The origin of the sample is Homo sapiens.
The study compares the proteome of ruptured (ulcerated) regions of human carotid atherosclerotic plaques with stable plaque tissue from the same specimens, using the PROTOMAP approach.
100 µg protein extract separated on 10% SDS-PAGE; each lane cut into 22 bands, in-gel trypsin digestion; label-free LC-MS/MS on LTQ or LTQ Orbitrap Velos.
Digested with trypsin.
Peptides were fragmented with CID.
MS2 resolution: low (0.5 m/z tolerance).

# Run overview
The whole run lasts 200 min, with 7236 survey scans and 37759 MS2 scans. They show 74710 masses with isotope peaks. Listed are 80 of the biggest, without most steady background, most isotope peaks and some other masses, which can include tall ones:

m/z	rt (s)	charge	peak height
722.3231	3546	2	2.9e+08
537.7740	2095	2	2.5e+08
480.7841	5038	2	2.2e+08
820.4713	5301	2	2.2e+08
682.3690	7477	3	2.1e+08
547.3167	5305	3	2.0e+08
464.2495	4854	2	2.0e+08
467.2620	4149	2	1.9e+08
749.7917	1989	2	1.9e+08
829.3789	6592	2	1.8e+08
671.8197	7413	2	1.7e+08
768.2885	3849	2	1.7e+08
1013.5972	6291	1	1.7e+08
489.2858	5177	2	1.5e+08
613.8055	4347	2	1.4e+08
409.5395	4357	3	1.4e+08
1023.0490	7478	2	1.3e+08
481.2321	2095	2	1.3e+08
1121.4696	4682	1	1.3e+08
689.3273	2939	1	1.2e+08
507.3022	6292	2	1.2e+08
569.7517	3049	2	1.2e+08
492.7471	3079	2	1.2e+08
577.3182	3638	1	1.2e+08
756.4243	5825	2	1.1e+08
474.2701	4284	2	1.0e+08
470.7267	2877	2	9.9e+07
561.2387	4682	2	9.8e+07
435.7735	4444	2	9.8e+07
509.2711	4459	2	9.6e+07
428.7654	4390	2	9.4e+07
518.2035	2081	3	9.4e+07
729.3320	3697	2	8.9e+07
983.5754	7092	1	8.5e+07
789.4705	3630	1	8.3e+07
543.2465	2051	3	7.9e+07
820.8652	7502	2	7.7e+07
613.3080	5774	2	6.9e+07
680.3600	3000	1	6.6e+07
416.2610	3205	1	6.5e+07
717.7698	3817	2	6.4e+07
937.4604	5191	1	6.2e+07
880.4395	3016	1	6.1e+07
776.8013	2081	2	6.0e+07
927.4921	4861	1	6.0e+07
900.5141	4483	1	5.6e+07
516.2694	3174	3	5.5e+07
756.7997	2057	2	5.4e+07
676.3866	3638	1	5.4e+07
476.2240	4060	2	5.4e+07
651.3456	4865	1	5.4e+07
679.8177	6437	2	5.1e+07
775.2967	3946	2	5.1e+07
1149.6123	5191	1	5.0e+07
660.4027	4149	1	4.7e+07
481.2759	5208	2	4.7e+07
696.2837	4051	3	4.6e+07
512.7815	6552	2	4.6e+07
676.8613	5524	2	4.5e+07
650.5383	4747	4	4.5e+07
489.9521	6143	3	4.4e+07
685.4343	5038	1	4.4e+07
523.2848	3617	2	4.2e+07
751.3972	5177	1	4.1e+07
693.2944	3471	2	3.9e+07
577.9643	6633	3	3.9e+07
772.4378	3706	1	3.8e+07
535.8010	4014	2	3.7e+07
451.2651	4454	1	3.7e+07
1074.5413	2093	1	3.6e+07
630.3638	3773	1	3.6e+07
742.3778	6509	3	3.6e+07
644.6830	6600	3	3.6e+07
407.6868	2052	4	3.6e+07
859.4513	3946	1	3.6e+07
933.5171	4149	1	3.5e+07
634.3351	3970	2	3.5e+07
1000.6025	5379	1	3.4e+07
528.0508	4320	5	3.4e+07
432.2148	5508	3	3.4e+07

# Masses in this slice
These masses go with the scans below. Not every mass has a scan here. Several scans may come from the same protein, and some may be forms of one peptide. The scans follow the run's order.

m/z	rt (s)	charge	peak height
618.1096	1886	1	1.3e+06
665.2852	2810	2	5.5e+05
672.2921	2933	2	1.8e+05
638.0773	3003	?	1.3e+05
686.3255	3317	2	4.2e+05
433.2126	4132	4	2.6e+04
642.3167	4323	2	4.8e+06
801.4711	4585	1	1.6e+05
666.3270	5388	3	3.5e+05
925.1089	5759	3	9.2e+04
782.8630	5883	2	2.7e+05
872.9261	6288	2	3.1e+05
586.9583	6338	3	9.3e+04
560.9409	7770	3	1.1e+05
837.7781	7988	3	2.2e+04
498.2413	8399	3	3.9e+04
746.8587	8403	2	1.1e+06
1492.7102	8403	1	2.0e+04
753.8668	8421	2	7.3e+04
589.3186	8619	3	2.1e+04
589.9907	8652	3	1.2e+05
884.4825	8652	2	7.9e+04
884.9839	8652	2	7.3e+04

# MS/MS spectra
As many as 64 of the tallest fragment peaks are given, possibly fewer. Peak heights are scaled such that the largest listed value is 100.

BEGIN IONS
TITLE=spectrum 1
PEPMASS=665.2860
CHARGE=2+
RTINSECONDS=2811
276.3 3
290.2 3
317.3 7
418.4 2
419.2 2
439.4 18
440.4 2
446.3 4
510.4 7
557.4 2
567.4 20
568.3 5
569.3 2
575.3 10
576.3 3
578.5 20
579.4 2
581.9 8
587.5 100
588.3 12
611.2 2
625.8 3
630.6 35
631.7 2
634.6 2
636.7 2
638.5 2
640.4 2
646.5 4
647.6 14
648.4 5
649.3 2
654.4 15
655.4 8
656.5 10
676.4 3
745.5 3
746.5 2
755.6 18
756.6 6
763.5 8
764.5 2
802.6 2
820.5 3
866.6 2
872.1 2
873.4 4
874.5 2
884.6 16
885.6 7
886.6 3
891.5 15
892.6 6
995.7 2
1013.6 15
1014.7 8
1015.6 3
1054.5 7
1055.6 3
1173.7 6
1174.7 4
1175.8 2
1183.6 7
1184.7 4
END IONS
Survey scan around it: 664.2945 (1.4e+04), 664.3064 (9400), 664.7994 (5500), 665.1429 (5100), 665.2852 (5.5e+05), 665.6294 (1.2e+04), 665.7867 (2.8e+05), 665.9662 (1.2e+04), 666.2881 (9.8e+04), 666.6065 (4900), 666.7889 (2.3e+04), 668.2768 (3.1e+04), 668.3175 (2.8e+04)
Peak annotations: 276.3 y2 +EK; 439.4 y3 +Y; 510.4 y4 +A; 567.4 y5 +G; 654.4 y6 +S; 755.6 y7 +T; 884.6 y8 +E; 1013.6 y9 +E; 1173.7 y10 +C[Carbamidomethyl]; 587.5 y10++; 317.3 b3 +GVC[Carbamidomethyl]; 446.3 b4 +E; 575.3 b5 +E; 676.4 b6 +T; 763.5 b7 +S; 820.5 b8 +G; 891.5 b9 +A; 1054.5 b10 +Y; 1183.6 b11 +E; 578.5 y10-H2O++; 557.4 b5-H2O; 745.5 b7-H2O; 873.4 b9-H2O; 418.4 a4; 656.5 parent-H2O++; 440.4 y3 M+1; 568.3 y5 M+1; 576.3 b5 M+1; 655.4 y6 M+1; 746.5 b7-H2O M+1; 756.6 y7 M+1; 764.5 b7 M+1; 874.5 b9-H2O M+1; 885.6 y8 M+1; 892.6 b9 M+1; 1014.7 y9 M+1; 1055.6 b10 M+1; 1174.7 y10 M+1; 1184.7 b11 M+1
Best candidate: GVC[Carbamidomethyl]EETSGAYEK - confident, 99%
From: Protein AMBP (AMBP, P02760)

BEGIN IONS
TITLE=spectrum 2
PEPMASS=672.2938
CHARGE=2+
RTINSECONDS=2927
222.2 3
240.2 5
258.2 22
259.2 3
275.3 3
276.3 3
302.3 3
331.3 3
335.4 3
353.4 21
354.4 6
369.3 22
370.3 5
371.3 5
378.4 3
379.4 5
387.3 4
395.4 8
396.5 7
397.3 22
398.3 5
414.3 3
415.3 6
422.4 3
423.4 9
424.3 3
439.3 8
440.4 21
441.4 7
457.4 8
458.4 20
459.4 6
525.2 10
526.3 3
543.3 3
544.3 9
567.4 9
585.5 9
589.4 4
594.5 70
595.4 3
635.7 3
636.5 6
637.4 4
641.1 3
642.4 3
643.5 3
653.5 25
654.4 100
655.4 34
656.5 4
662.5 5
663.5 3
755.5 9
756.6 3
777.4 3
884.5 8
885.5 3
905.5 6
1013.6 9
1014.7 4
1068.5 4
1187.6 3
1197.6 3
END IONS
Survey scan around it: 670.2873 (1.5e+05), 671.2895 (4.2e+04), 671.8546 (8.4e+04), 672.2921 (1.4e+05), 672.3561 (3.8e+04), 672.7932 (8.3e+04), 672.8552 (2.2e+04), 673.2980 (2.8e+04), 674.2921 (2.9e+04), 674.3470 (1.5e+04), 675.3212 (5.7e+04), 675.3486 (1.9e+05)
Compared with scan 1, the neutral mass is about 14.02 Da heavier. Shared peaks include scan 1's y2, y3, y5, y6, y7, y8 and y9. Moved by the same mass: scan 1's b3 to 331.3, b5 to 589.4, b7 to 777.4, b9 to 905.5, b10 to 1068.5.
Peak annotations: 276.3 y2 +EK; 439.3 y3 +Y; 567.4 y5 +GA; 654.4 y6 +S; 755.5 y7 +T; 378.4 y7++; 884.5 y8 +E; 1013.6 y9 +E; 1187.6 y10 +C[Propionamide]; 594.5 y10++; 331.3 b3 +GVC[Propionamide]; 589.4 b5 +EE; 777.4 b7 +TS; 905.5 b9 +GA; 1068.5 b10 +Y; 1197.6 b11 +E; 258.2 y2-H2O; 636.5 y6-H2O; 369.3 y7-H2O++; 585.5 y10-H2O++; 655.4 y6 M+1; 756.6 y7 M+1; 885.5 y8 M+1; 1014.7 y9 M+1
Best candidate: GVC[Propionamide]EETSGAYEK - probable, 90%
From: Protein AMBP (AMBP, P02760)

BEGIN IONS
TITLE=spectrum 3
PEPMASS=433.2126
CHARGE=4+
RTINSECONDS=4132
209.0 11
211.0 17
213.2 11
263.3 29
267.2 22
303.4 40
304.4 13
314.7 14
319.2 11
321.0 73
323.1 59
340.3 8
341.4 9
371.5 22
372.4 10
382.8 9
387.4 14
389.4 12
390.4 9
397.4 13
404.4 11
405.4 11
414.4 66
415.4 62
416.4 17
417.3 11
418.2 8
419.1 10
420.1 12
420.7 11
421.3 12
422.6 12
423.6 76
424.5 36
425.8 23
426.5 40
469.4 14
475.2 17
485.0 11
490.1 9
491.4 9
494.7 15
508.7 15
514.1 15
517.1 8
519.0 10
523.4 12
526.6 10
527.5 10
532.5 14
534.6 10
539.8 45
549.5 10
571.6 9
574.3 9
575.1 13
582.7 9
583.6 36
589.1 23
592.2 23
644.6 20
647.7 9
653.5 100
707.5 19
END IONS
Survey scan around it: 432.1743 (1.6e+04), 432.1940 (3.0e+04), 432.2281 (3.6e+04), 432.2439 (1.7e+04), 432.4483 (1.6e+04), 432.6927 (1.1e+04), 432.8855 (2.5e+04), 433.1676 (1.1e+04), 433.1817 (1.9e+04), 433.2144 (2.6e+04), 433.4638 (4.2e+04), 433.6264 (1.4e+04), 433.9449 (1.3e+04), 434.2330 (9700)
Peak annotations: none made
Best candidate: none found

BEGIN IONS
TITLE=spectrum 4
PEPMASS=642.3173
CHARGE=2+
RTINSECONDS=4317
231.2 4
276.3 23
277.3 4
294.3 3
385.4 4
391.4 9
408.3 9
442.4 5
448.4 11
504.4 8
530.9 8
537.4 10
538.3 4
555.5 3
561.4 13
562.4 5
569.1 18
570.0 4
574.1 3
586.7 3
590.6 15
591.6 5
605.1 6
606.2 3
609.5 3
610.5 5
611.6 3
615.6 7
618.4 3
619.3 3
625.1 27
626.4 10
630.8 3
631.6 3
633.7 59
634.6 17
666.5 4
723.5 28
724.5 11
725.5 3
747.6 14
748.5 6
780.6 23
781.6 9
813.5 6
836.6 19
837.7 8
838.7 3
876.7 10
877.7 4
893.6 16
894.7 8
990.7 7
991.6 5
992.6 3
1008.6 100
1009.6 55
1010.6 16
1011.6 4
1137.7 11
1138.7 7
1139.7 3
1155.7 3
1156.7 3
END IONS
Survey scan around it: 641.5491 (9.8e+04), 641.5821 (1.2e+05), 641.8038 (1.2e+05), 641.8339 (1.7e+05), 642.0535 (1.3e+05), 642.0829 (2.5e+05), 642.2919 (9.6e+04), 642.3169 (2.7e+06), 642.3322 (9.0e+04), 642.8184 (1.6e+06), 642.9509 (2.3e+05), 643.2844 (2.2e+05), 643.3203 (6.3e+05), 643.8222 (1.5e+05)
Peak annotations: none made
Best candidate: no peptide assigned

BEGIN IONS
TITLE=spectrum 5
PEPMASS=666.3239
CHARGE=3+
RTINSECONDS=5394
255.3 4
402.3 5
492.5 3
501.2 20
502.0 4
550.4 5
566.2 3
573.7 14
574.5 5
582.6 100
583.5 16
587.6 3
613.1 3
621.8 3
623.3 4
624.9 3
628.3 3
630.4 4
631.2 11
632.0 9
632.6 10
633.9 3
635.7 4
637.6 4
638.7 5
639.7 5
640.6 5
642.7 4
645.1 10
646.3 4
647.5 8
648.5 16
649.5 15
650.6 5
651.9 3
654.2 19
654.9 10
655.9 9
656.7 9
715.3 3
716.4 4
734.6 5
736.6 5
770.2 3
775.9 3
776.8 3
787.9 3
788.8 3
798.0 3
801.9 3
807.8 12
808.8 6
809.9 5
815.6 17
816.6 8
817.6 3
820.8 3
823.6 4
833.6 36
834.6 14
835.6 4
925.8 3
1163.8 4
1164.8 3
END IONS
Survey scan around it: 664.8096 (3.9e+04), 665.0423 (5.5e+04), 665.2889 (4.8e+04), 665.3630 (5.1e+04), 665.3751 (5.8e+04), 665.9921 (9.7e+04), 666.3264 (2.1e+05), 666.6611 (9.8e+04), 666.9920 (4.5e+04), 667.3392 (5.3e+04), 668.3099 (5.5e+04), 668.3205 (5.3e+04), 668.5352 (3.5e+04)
Peak annotations: 550.4 y4; 736.6 y6 +SV; 823.6 y7 +S; 582.6 y10++ +PEN[Deamidated]; 632.6 y11++ +V; 734.6 b6; 833.6 b7 +V; 815.6 b7-H2O; 816.6 b7-H2O M+1; 834.6 b7 M+1
Best candidate: EKEEFAVPEN[Deamidated]SSVQQFK - likely, 70% or EKEEFAVPENSSVQQFK via the M+1 peak - unlikely, 25%
The 1 Da shift has two readings: isotope or deamidation.
From: Ubiquilin-2 (UBQLN2, Q9UHD9) (or a close relative)

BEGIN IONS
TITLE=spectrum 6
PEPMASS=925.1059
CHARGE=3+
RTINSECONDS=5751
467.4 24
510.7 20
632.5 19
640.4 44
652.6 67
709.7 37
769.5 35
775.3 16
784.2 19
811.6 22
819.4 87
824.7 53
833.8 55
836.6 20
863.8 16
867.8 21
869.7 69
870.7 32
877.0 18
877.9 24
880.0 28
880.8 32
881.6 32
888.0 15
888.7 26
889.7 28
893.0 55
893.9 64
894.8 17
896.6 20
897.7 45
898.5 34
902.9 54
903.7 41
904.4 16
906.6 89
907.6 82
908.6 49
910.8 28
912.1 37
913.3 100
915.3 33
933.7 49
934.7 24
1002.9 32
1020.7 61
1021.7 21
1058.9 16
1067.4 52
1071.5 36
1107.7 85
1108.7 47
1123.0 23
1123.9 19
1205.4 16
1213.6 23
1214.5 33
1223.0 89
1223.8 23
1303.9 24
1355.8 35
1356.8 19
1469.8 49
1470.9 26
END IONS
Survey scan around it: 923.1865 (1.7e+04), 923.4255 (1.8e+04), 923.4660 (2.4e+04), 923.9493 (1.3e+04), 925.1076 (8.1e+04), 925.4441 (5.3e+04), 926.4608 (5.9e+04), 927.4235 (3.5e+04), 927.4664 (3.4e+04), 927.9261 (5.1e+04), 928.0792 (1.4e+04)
Peak annotations: 632.5 y5; 933.7 y8 +P[Oxidation]GM; 467.4 y8++; 1020.7 y9 +S; 1107.7 y10 +S; 1303.9 y12 +PV; 652.6 y12++; 824.7 y15++ +TQN[Deamidated]; 1002.9 y19++; 1223.0 y23++; 640.4 b6; 769.5 b7 +E; 897.7 b8 +Q; 1355.8 b13; 877.9 b17++; 1071.5 b21++; 912.1 b18-H2O++; 934.7 y8 M+1; 1021.7 y9 M+1; 1108.7 y10 M+1; 1356.8 b13 M+1
Best candidate: SQLPTLEQDGGTQN[Deamidated]PVSSP[Oxidation]GMSQELR - unlikely, 35% or SQLPTLEQDGGTQN[Deamidated]PVSSPGM[Oxidation]SQELR - unlikely, 30% or SQLPTLEQ[Deamidated]DGGTQNPVSSPGM[Oxidation]SQELR - unlikely, 15% or SQLPTLEQDGGTQ[Deamidated]NPVSSPGM[Oxidation]SQELR - unlikely, 10%
Localization is not certain.
From: Transcriptional coactivator YAP1 (YAP1, P46937)

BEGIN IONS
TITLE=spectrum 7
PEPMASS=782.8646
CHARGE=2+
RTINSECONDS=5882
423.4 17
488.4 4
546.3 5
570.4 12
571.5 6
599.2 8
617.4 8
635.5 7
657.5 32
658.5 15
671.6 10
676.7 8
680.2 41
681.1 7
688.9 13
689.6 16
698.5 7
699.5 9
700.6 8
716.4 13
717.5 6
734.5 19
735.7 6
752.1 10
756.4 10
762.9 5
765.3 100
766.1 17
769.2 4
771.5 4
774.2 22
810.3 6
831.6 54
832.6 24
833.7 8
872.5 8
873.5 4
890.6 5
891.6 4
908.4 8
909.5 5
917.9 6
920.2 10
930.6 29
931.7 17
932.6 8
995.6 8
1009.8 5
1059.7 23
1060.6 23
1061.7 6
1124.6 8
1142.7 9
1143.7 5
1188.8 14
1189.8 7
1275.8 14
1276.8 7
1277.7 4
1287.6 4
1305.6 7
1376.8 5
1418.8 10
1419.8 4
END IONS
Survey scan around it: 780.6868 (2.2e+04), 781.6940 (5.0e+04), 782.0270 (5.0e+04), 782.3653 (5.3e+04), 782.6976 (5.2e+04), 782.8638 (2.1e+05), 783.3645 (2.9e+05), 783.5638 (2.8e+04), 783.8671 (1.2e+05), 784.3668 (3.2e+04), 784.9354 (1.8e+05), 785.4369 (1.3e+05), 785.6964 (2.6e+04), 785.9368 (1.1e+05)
Peak annotations: 423.4 y3 +YLK; 570.4 y4 +F; 657.5 y5 +S; 831.6 y6 +C[Propionamide]; 930.6 y7 +V; 1059.7 y8 +E; 1188.8 y9 +E; 1275.8 y10 +S; 1376.8 y11 +T; 688.9 y11++; 635.5 b6; 734.5 b7 +V; 908.4 b8 +C[Propionamide]; 995.6 b9 +S; 1142.7 b10 +F; 1305.6 b11 +Y; 1418.8 b12 +L; 680.2 y11-H2O++; 488.4 b5-H2O; 617.4 b6-H2O; 716.4 b7-H2O; 890.6 b8-H2O; 1124.6 b10-H2O; 1287.6 b11-H2O; 774.2 parent-H2O++; 571.5 y4 M+1; 658.5 y5 M+1; 735.7 b7 M+1; 832.6 y6 M+1; 909.5 b8 M+1; 931.7 y7 M+1; 1143.7 b10 M+1; 1189.8 y9 M+1; 1276.8 y10 M+1; 1419.8 b12 M+1
Best candidate: TSTSEEVC[Propionamide]SFYLK - probable, 90%
From: Complement C5 (C5, P01031)

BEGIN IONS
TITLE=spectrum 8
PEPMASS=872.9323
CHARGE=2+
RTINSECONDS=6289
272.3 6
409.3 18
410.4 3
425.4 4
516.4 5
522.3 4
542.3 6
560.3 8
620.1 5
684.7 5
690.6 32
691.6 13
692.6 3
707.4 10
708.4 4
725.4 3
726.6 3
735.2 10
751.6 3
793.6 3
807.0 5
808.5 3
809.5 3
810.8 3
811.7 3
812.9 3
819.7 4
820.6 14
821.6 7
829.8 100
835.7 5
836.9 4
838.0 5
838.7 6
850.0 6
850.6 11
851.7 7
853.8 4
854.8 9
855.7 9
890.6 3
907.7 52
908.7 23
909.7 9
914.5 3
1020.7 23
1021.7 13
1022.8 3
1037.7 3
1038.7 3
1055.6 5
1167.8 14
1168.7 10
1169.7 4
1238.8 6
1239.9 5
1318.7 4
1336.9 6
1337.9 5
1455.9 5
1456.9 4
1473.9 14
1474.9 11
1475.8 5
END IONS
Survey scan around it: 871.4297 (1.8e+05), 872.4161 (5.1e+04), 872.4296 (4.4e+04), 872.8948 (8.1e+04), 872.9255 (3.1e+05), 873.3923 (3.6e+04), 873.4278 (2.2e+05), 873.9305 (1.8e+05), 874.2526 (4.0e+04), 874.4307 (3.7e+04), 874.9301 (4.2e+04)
Peak annotations: 272.3 y2 +PR; 409.3 y3 +H; 690.6 y6 +PAI; 850.6 y7 +C[Carbamidomethyl]; 907.7 y8 +G; 1020.7 y9 +L; 1167.8 y10 +F; 1238.8 y11 +A; 620.1 y11++; 684.7 y12++ +E; 735.2 y13++ +T; 725.4 b6; 1055.6 b9 +LGC[Carbamidomethyl]; 1336.9 b12 +PAI; 1473.9 b13 +H; 890.6 y8-NH3; 707.4 b6-H2O; 820.6 b7-H2O; 1037.7 b9-H2O; 1318.7 b12-H2O; 1455.9 b13-H2O; 410.4 y3 M+1; 691.6 y6 M+1; 821.6 b7-H2O M+1; 851.7 y7 M+1; 908.7 y8 M+1; 1021.7 y9 M+1; 1168.7 y10 M+1; 1239.9 y11 M+1; 1337.9 b12 M+1; 1456.9 b13-H2O M+1; 1474.9 b13 M+1
Best candidate: EFTEAFLGC[Carbamidomethyl]PAIHPR - probable, 90%
From: N-acetylmuramoyl-L-alanine amidase (PGLYRP2, Q96PD5)

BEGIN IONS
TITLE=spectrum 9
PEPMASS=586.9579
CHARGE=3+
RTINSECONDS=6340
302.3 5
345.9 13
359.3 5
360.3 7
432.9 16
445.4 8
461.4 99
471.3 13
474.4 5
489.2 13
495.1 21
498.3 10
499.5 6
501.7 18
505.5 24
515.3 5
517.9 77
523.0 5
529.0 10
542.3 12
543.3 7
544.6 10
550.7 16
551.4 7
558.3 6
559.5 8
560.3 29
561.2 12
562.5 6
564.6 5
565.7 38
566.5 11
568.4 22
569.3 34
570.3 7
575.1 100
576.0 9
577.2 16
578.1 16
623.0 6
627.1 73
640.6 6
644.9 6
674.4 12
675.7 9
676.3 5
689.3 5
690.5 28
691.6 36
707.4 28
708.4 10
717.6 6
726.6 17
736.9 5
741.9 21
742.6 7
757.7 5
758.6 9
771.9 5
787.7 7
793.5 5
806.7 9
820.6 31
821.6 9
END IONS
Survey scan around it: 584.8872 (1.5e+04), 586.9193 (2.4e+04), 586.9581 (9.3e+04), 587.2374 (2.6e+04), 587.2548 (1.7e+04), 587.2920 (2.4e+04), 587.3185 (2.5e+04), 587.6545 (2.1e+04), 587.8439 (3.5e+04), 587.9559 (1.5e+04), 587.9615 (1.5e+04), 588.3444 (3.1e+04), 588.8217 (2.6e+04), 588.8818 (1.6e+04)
Against scan 8, the neutral mass is about 14.00 Da heavier. The peaks in common include that scan's y6. Moved by the same mass, divided by the ion's charge: scan 8's y11++ to 627.1, y12++ to 691.6, y13++ to 741.9.
Peak annotations: 690.5 y6; 432.9 y7++ +C[Propionamide]; 461.4 y8++ +G; 517.9 y9++ +L; 627.1 y11++ +AF; 691.6 y12++ +E; 741.9 y13++ +T; 495.1 y13+++; 560.3 b5-H2O; 345.9 y6++ or y9+++; 489.2 b4-H2O or y13-H2O+++; 561.2 b5-H2O M+1
Best candidate: EFTEAFLGC[Propionamide]PAIHPR - likely, 75%
From: N-acetylmuramoyl-L-alanine amidase (PGLYRP2, Q96PD5), if the peptide is right

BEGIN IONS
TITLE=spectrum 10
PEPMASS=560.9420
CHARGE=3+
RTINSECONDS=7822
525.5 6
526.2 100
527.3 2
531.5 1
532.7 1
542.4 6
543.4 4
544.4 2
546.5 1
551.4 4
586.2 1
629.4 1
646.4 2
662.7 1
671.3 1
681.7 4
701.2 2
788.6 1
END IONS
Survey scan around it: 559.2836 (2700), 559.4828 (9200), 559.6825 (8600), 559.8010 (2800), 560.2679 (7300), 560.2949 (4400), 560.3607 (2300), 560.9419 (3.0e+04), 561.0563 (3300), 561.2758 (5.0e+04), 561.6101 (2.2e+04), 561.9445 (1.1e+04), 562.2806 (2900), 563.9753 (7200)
Peak annotations: none made
Best candidate: unassigned

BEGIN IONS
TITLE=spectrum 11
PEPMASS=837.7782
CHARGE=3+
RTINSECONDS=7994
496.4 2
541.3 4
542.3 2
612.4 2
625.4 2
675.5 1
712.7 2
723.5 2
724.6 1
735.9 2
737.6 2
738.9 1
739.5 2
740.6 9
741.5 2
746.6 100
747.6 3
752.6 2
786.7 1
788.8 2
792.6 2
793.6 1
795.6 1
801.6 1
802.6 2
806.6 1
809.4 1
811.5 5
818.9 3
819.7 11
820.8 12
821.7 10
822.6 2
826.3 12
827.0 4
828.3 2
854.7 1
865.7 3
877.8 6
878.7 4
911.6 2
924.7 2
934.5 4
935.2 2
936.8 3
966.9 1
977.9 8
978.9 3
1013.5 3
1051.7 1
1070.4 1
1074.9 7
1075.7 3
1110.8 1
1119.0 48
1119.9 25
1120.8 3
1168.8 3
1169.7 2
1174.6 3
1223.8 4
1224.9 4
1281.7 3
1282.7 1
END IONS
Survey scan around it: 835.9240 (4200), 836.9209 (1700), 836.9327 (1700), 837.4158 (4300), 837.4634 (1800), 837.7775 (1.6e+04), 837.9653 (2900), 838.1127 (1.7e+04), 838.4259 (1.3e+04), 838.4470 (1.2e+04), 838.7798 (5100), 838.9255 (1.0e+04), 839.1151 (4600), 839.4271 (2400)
Peak annotations: none made
Best candidate: none found

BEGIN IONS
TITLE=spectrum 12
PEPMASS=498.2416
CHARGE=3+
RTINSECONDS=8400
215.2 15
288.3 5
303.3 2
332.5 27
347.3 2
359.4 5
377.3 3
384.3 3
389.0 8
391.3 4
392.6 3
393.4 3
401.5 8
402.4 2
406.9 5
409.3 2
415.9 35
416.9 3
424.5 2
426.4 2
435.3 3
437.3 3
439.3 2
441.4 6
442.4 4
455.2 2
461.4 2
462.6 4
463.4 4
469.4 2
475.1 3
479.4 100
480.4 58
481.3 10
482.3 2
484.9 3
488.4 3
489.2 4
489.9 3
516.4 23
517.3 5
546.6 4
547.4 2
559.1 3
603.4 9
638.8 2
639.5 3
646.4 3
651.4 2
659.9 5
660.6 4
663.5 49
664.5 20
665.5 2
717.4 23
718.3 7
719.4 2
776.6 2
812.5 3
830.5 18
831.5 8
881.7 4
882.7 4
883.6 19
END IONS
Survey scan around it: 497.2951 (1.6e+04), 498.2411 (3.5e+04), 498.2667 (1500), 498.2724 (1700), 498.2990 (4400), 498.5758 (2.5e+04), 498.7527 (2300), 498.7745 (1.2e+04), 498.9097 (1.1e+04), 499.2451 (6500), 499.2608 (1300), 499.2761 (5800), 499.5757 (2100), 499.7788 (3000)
Peak annotations: 288.3 y2 +LR; 401.5 y3 +L; 516.4 y4 +D; 663.5 y5 +F; 332.5 y5++; 776.6 y6 +L; 389.0 y6++; 424.5 y7++ +A; 377.3 b3 +TDC[Carbamidomethyl]; 717.4 b7; 830.5 b8 +L; 415.9 b8++; 603.4 b11++ +FDL; 659.9 b12++ +L; 384.3 y3-NH3; 402.4 y3 M+1; 517.3 y4 M+1; 664.5 y5 M+1; 718.3 b7 M+1; 831.5 b8 M+1
Best candidate: TDC[Carbamidomethyl]PGDALFDLLR - confident, 99%
From: N-acetylmuramoyl-L-alanine amidase (PGLYRP2, Q96PD5)

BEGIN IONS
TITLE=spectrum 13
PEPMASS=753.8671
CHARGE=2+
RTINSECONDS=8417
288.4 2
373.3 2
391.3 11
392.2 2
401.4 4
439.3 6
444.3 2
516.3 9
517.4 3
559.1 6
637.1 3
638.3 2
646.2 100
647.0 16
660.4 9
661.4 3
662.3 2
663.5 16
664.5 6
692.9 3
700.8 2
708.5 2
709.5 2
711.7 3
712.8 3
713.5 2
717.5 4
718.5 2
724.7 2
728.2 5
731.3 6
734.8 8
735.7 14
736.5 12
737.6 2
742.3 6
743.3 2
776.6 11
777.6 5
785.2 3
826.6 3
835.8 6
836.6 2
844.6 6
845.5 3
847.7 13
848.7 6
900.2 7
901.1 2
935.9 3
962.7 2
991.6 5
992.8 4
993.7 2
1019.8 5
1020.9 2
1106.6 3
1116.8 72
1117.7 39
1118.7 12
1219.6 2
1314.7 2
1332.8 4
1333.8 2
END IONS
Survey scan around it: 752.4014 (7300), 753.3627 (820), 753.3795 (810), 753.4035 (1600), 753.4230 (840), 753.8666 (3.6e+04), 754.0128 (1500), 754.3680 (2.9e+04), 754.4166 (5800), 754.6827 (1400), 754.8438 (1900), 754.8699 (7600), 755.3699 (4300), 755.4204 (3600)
Relative to scan 12, this peptide measures about 14.02 Da heavier. Recurring here: scan 12's y2, y3, y4, y5 and y6. Shifted by that mass: scan 12's b3 to 391.3, b7 to 731.3, b8 to 844.6.
Peak annotations: 288.4 y2 +LR; 401.4 y3 +L; 516.3 y4 +D; 663.5 y5 +F; 776.6 y6 +L; 847.7 y7 +A; 1019.8 y9 +GD; 1116.8 y10 +P; 559.1 y10++; 646.2 y11++ +C[Propionamide]; 391.3 b3 +TDC[Propionamide]; 660.4 b6 +PGD; 731.3 b7 +A; 844.6 b8 +L; 991.6 b9 +F; 1106.6 b10 +D; 1219.6 b11 +L; 1332.8 b12 +L; 373.3 b3-H2O; 713.5 b7-H2O; 1314.7 b12-H2O; 392.2 b3 M+1; 661.4 b6 M+1; 664.5 y5 M+1; 777.6 y6 M+1; 845.5 b8 M+1; 848.7 y7 M+1; 1020.9 y9 M+1; 1117.7 y10 M+1; 1333.8 b12 M+1
Best candidate: TDC[Propionamide]PGDALFDLLR - likely, 75%
From: N-acetylmuramoyl-L-alanine amidase (PGLYRP2, Q96PD5), if the peptide is right

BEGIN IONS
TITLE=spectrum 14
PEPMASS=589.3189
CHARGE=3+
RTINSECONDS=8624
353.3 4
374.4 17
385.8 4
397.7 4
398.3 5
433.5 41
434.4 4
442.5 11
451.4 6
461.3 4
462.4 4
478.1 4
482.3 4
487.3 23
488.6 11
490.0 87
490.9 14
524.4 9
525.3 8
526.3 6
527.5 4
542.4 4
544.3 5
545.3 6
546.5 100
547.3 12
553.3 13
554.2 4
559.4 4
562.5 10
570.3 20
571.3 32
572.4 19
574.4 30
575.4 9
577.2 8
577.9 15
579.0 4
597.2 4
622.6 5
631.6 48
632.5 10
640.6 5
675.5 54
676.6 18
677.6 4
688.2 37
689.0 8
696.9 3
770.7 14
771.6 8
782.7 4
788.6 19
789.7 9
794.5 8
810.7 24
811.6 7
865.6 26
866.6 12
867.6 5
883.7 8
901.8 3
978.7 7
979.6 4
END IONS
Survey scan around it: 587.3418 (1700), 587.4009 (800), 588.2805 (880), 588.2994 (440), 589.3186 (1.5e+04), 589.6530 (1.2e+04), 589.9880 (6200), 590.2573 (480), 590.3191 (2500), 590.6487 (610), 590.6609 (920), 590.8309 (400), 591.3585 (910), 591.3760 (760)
Peak annotations: 374.4 y3 +NLK; 574.4 y5 +SL; 675.5 y6 +T; 788.6 y7 +L; 901.8 y8 +L; 451.4 y8++; 794.5 b7; 865.6 b8 +A; 433.5 b8++; 978.7 b9 +L; 490.0 b9++; 546.5 b10++ +L; 640.6 b12++ +TS; 810.7 b15++ +LNL; 770.7 y7-H2O; 442.5 y8-H2O++; 542.4 b5-H2O; 688.2 b13-H2O++; 631.6 b12-H2O++ or b6; 575.4 y5 M+1; 676.6 y6 M+1; 771.6 y7-H2O M+1; 789.7 y7 M+1; 866.6 b8 M+1; 979.6 b9 M+1
Best candidate: M[Oxidation]VET[Dehydrated]TAYALLTSLNLK - unlikely, 35% or M[Oxidation]VETT[Dehydrated]AYALLTSLNLK - unlikely, 30% or M[Oxidation]VE[Dehydrated]TTAYALLTSLNLK - unlikely, 20%
Localization is not certain.
From: Complement C5 (C5, P01031)

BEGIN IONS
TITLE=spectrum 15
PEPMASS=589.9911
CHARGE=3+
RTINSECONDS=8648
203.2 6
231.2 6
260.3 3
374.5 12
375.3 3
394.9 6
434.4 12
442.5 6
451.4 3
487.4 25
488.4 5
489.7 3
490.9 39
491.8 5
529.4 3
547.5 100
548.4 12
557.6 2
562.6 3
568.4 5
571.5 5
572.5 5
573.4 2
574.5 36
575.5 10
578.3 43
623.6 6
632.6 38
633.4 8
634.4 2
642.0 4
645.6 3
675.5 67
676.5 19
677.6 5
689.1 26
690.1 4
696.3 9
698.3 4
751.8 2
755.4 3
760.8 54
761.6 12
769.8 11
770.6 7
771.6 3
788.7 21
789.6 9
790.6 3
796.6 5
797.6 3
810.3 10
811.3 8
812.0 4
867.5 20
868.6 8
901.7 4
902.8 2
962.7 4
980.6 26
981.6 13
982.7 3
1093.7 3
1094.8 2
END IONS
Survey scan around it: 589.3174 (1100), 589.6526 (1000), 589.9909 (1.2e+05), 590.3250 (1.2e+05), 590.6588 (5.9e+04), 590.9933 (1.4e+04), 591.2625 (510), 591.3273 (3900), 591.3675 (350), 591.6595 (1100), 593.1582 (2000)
Peak annotations: 260.3 y2 +LK; 374.5 y3 +N; 487.4 y4 +L; 574.5 y5 +S; 675.5 y6 +T; 788.7 y7 +L; 394.9 y7++; 901.7 y8 +L; 451.4 y8++; 568.4 y10++ +YA; 769.8 y14++; 231.2 b2 +MV; 796.6 b7; 867.5 b8 +A; 434.4 b8++; 980.6 b9 +L; 490.9 b9++; 1093.7 b10 +L; 547.5 b10++; 760.8 y14-H2O++; 810.3 y15-H2O++; 632.6 b12-H2O++; 689.1 b13-H2O++; 203.2 a2; 375.3 y3 M+1; 488.4 y4 M+1; 575.5 y5 M+1; 676.5 y6 M+1; 789.6 y7 M+1; 797.6 b7 M+1; 868.6 b8 M+1; 902.8 y8 M+1; 981.6 b9 M+1; 1094.8 b10 M+1
Best candidate: MVETTAYALLTSLNLK - confident, 99%
From: Complement C5 (C5, P01031)

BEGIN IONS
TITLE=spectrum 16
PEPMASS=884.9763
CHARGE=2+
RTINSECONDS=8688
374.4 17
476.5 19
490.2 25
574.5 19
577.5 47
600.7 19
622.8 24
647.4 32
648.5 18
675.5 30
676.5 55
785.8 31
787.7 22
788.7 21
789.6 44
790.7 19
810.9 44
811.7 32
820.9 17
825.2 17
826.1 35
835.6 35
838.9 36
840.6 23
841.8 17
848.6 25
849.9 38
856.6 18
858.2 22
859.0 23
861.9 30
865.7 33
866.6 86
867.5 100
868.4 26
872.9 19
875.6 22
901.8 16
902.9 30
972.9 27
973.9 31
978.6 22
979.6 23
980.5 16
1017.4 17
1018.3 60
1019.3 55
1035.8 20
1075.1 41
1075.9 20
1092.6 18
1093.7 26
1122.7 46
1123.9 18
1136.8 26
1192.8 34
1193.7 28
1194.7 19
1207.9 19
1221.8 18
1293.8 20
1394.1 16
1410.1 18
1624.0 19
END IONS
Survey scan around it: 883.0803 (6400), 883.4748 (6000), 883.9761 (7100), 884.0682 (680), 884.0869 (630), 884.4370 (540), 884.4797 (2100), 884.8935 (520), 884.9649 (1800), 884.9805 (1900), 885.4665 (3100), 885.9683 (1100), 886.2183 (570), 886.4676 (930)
Peak annotations: 676.5 y6; 789.6 y7 +L; 973.9 y9 +AL; 1136.8 y10 +Y; 1207.9 y11 +A; 1410.1 y13 +TT; 867.5 b8; 1093.7 b10 +LL; 790.7 y7 M+1; 868.4 b8 M+1
Best candidate: MVETTAYALLTSLN[Deamidated]LK - likely, 80%
From: Complement C5 (C5, P01031), if the peptide is right

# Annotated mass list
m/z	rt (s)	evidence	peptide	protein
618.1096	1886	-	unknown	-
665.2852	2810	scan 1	GVC[Carbamidomethyl]EETSGAYEK	AMBP
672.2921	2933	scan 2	GVC[Propionamide]EETSGAYEK	AMBP
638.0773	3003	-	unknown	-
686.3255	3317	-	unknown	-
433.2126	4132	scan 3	unknown	-
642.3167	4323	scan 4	unknown	-
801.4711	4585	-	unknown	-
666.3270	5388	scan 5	EKEEFAVPEN[Deamidated]SSVQQFK (uncertain)	UBQLN2 (or a close relative)
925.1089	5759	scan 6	SQLPTLEQDGGTQN[Deamidated]PVSSP[Oxidation]GMSQELR (site uncertain)	YAP1
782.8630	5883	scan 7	TSTSEEVC[Propionamide]SFYLK	C5
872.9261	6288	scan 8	EFTEAFLGC[Carbamidomethyl]PAIHPR	PGLYRP2
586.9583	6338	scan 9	EFTEAFLGC[Propionamide]PAIHPR (uncertain)	PGLYRP2, if the peptide is right
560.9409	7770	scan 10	unknown	-
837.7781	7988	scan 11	unknown	-
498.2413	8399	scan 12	TDC[Carbamidomethyl]PGDALFDLLR	PGLYRP2
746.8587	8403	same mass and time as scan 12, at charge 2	TDC[Carbamidomethyl]PGDALFDLLR	PGLYRP2
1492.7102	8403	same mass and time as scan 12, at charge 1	TDC[Carbamidomethyl]PGDALFDLLR	PGLYRP2
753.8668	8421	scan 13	TDC[Propionamide]PGDALFDLLR (uncertain)	PGLYRP2, if the peptide is right
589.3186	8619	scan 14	M[Oxidation]VET[Dehydrated]TAYALLTSLNLK (site uncertain)	C5
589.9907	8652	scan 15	MVETTAYALLTSLNLK	C5
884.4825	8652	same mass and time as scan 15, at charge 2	MVETTAYALLTSLNLK	C5
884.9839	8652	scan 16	MVETTAYALLTSLN[Deamidated]LK (uncertain)	C5, if the peptide is right

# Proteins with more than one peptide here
- Scans 7, 14 and 15: 2 peptides of Complement C5 (C5, P01031). These scans cover residues 1247-1262 and 1368-1380 of its 1676 residues. Scan 16 may belong here too.
- Scans 8 and 12: 2 peptides of N-acetylmuramoyl-L-alanine amidase (PGLYRP2, Q96PD5). These scans cover residues 371-385 and 528-540 of its 576 residues. Scans 9 and 13 may belong here too.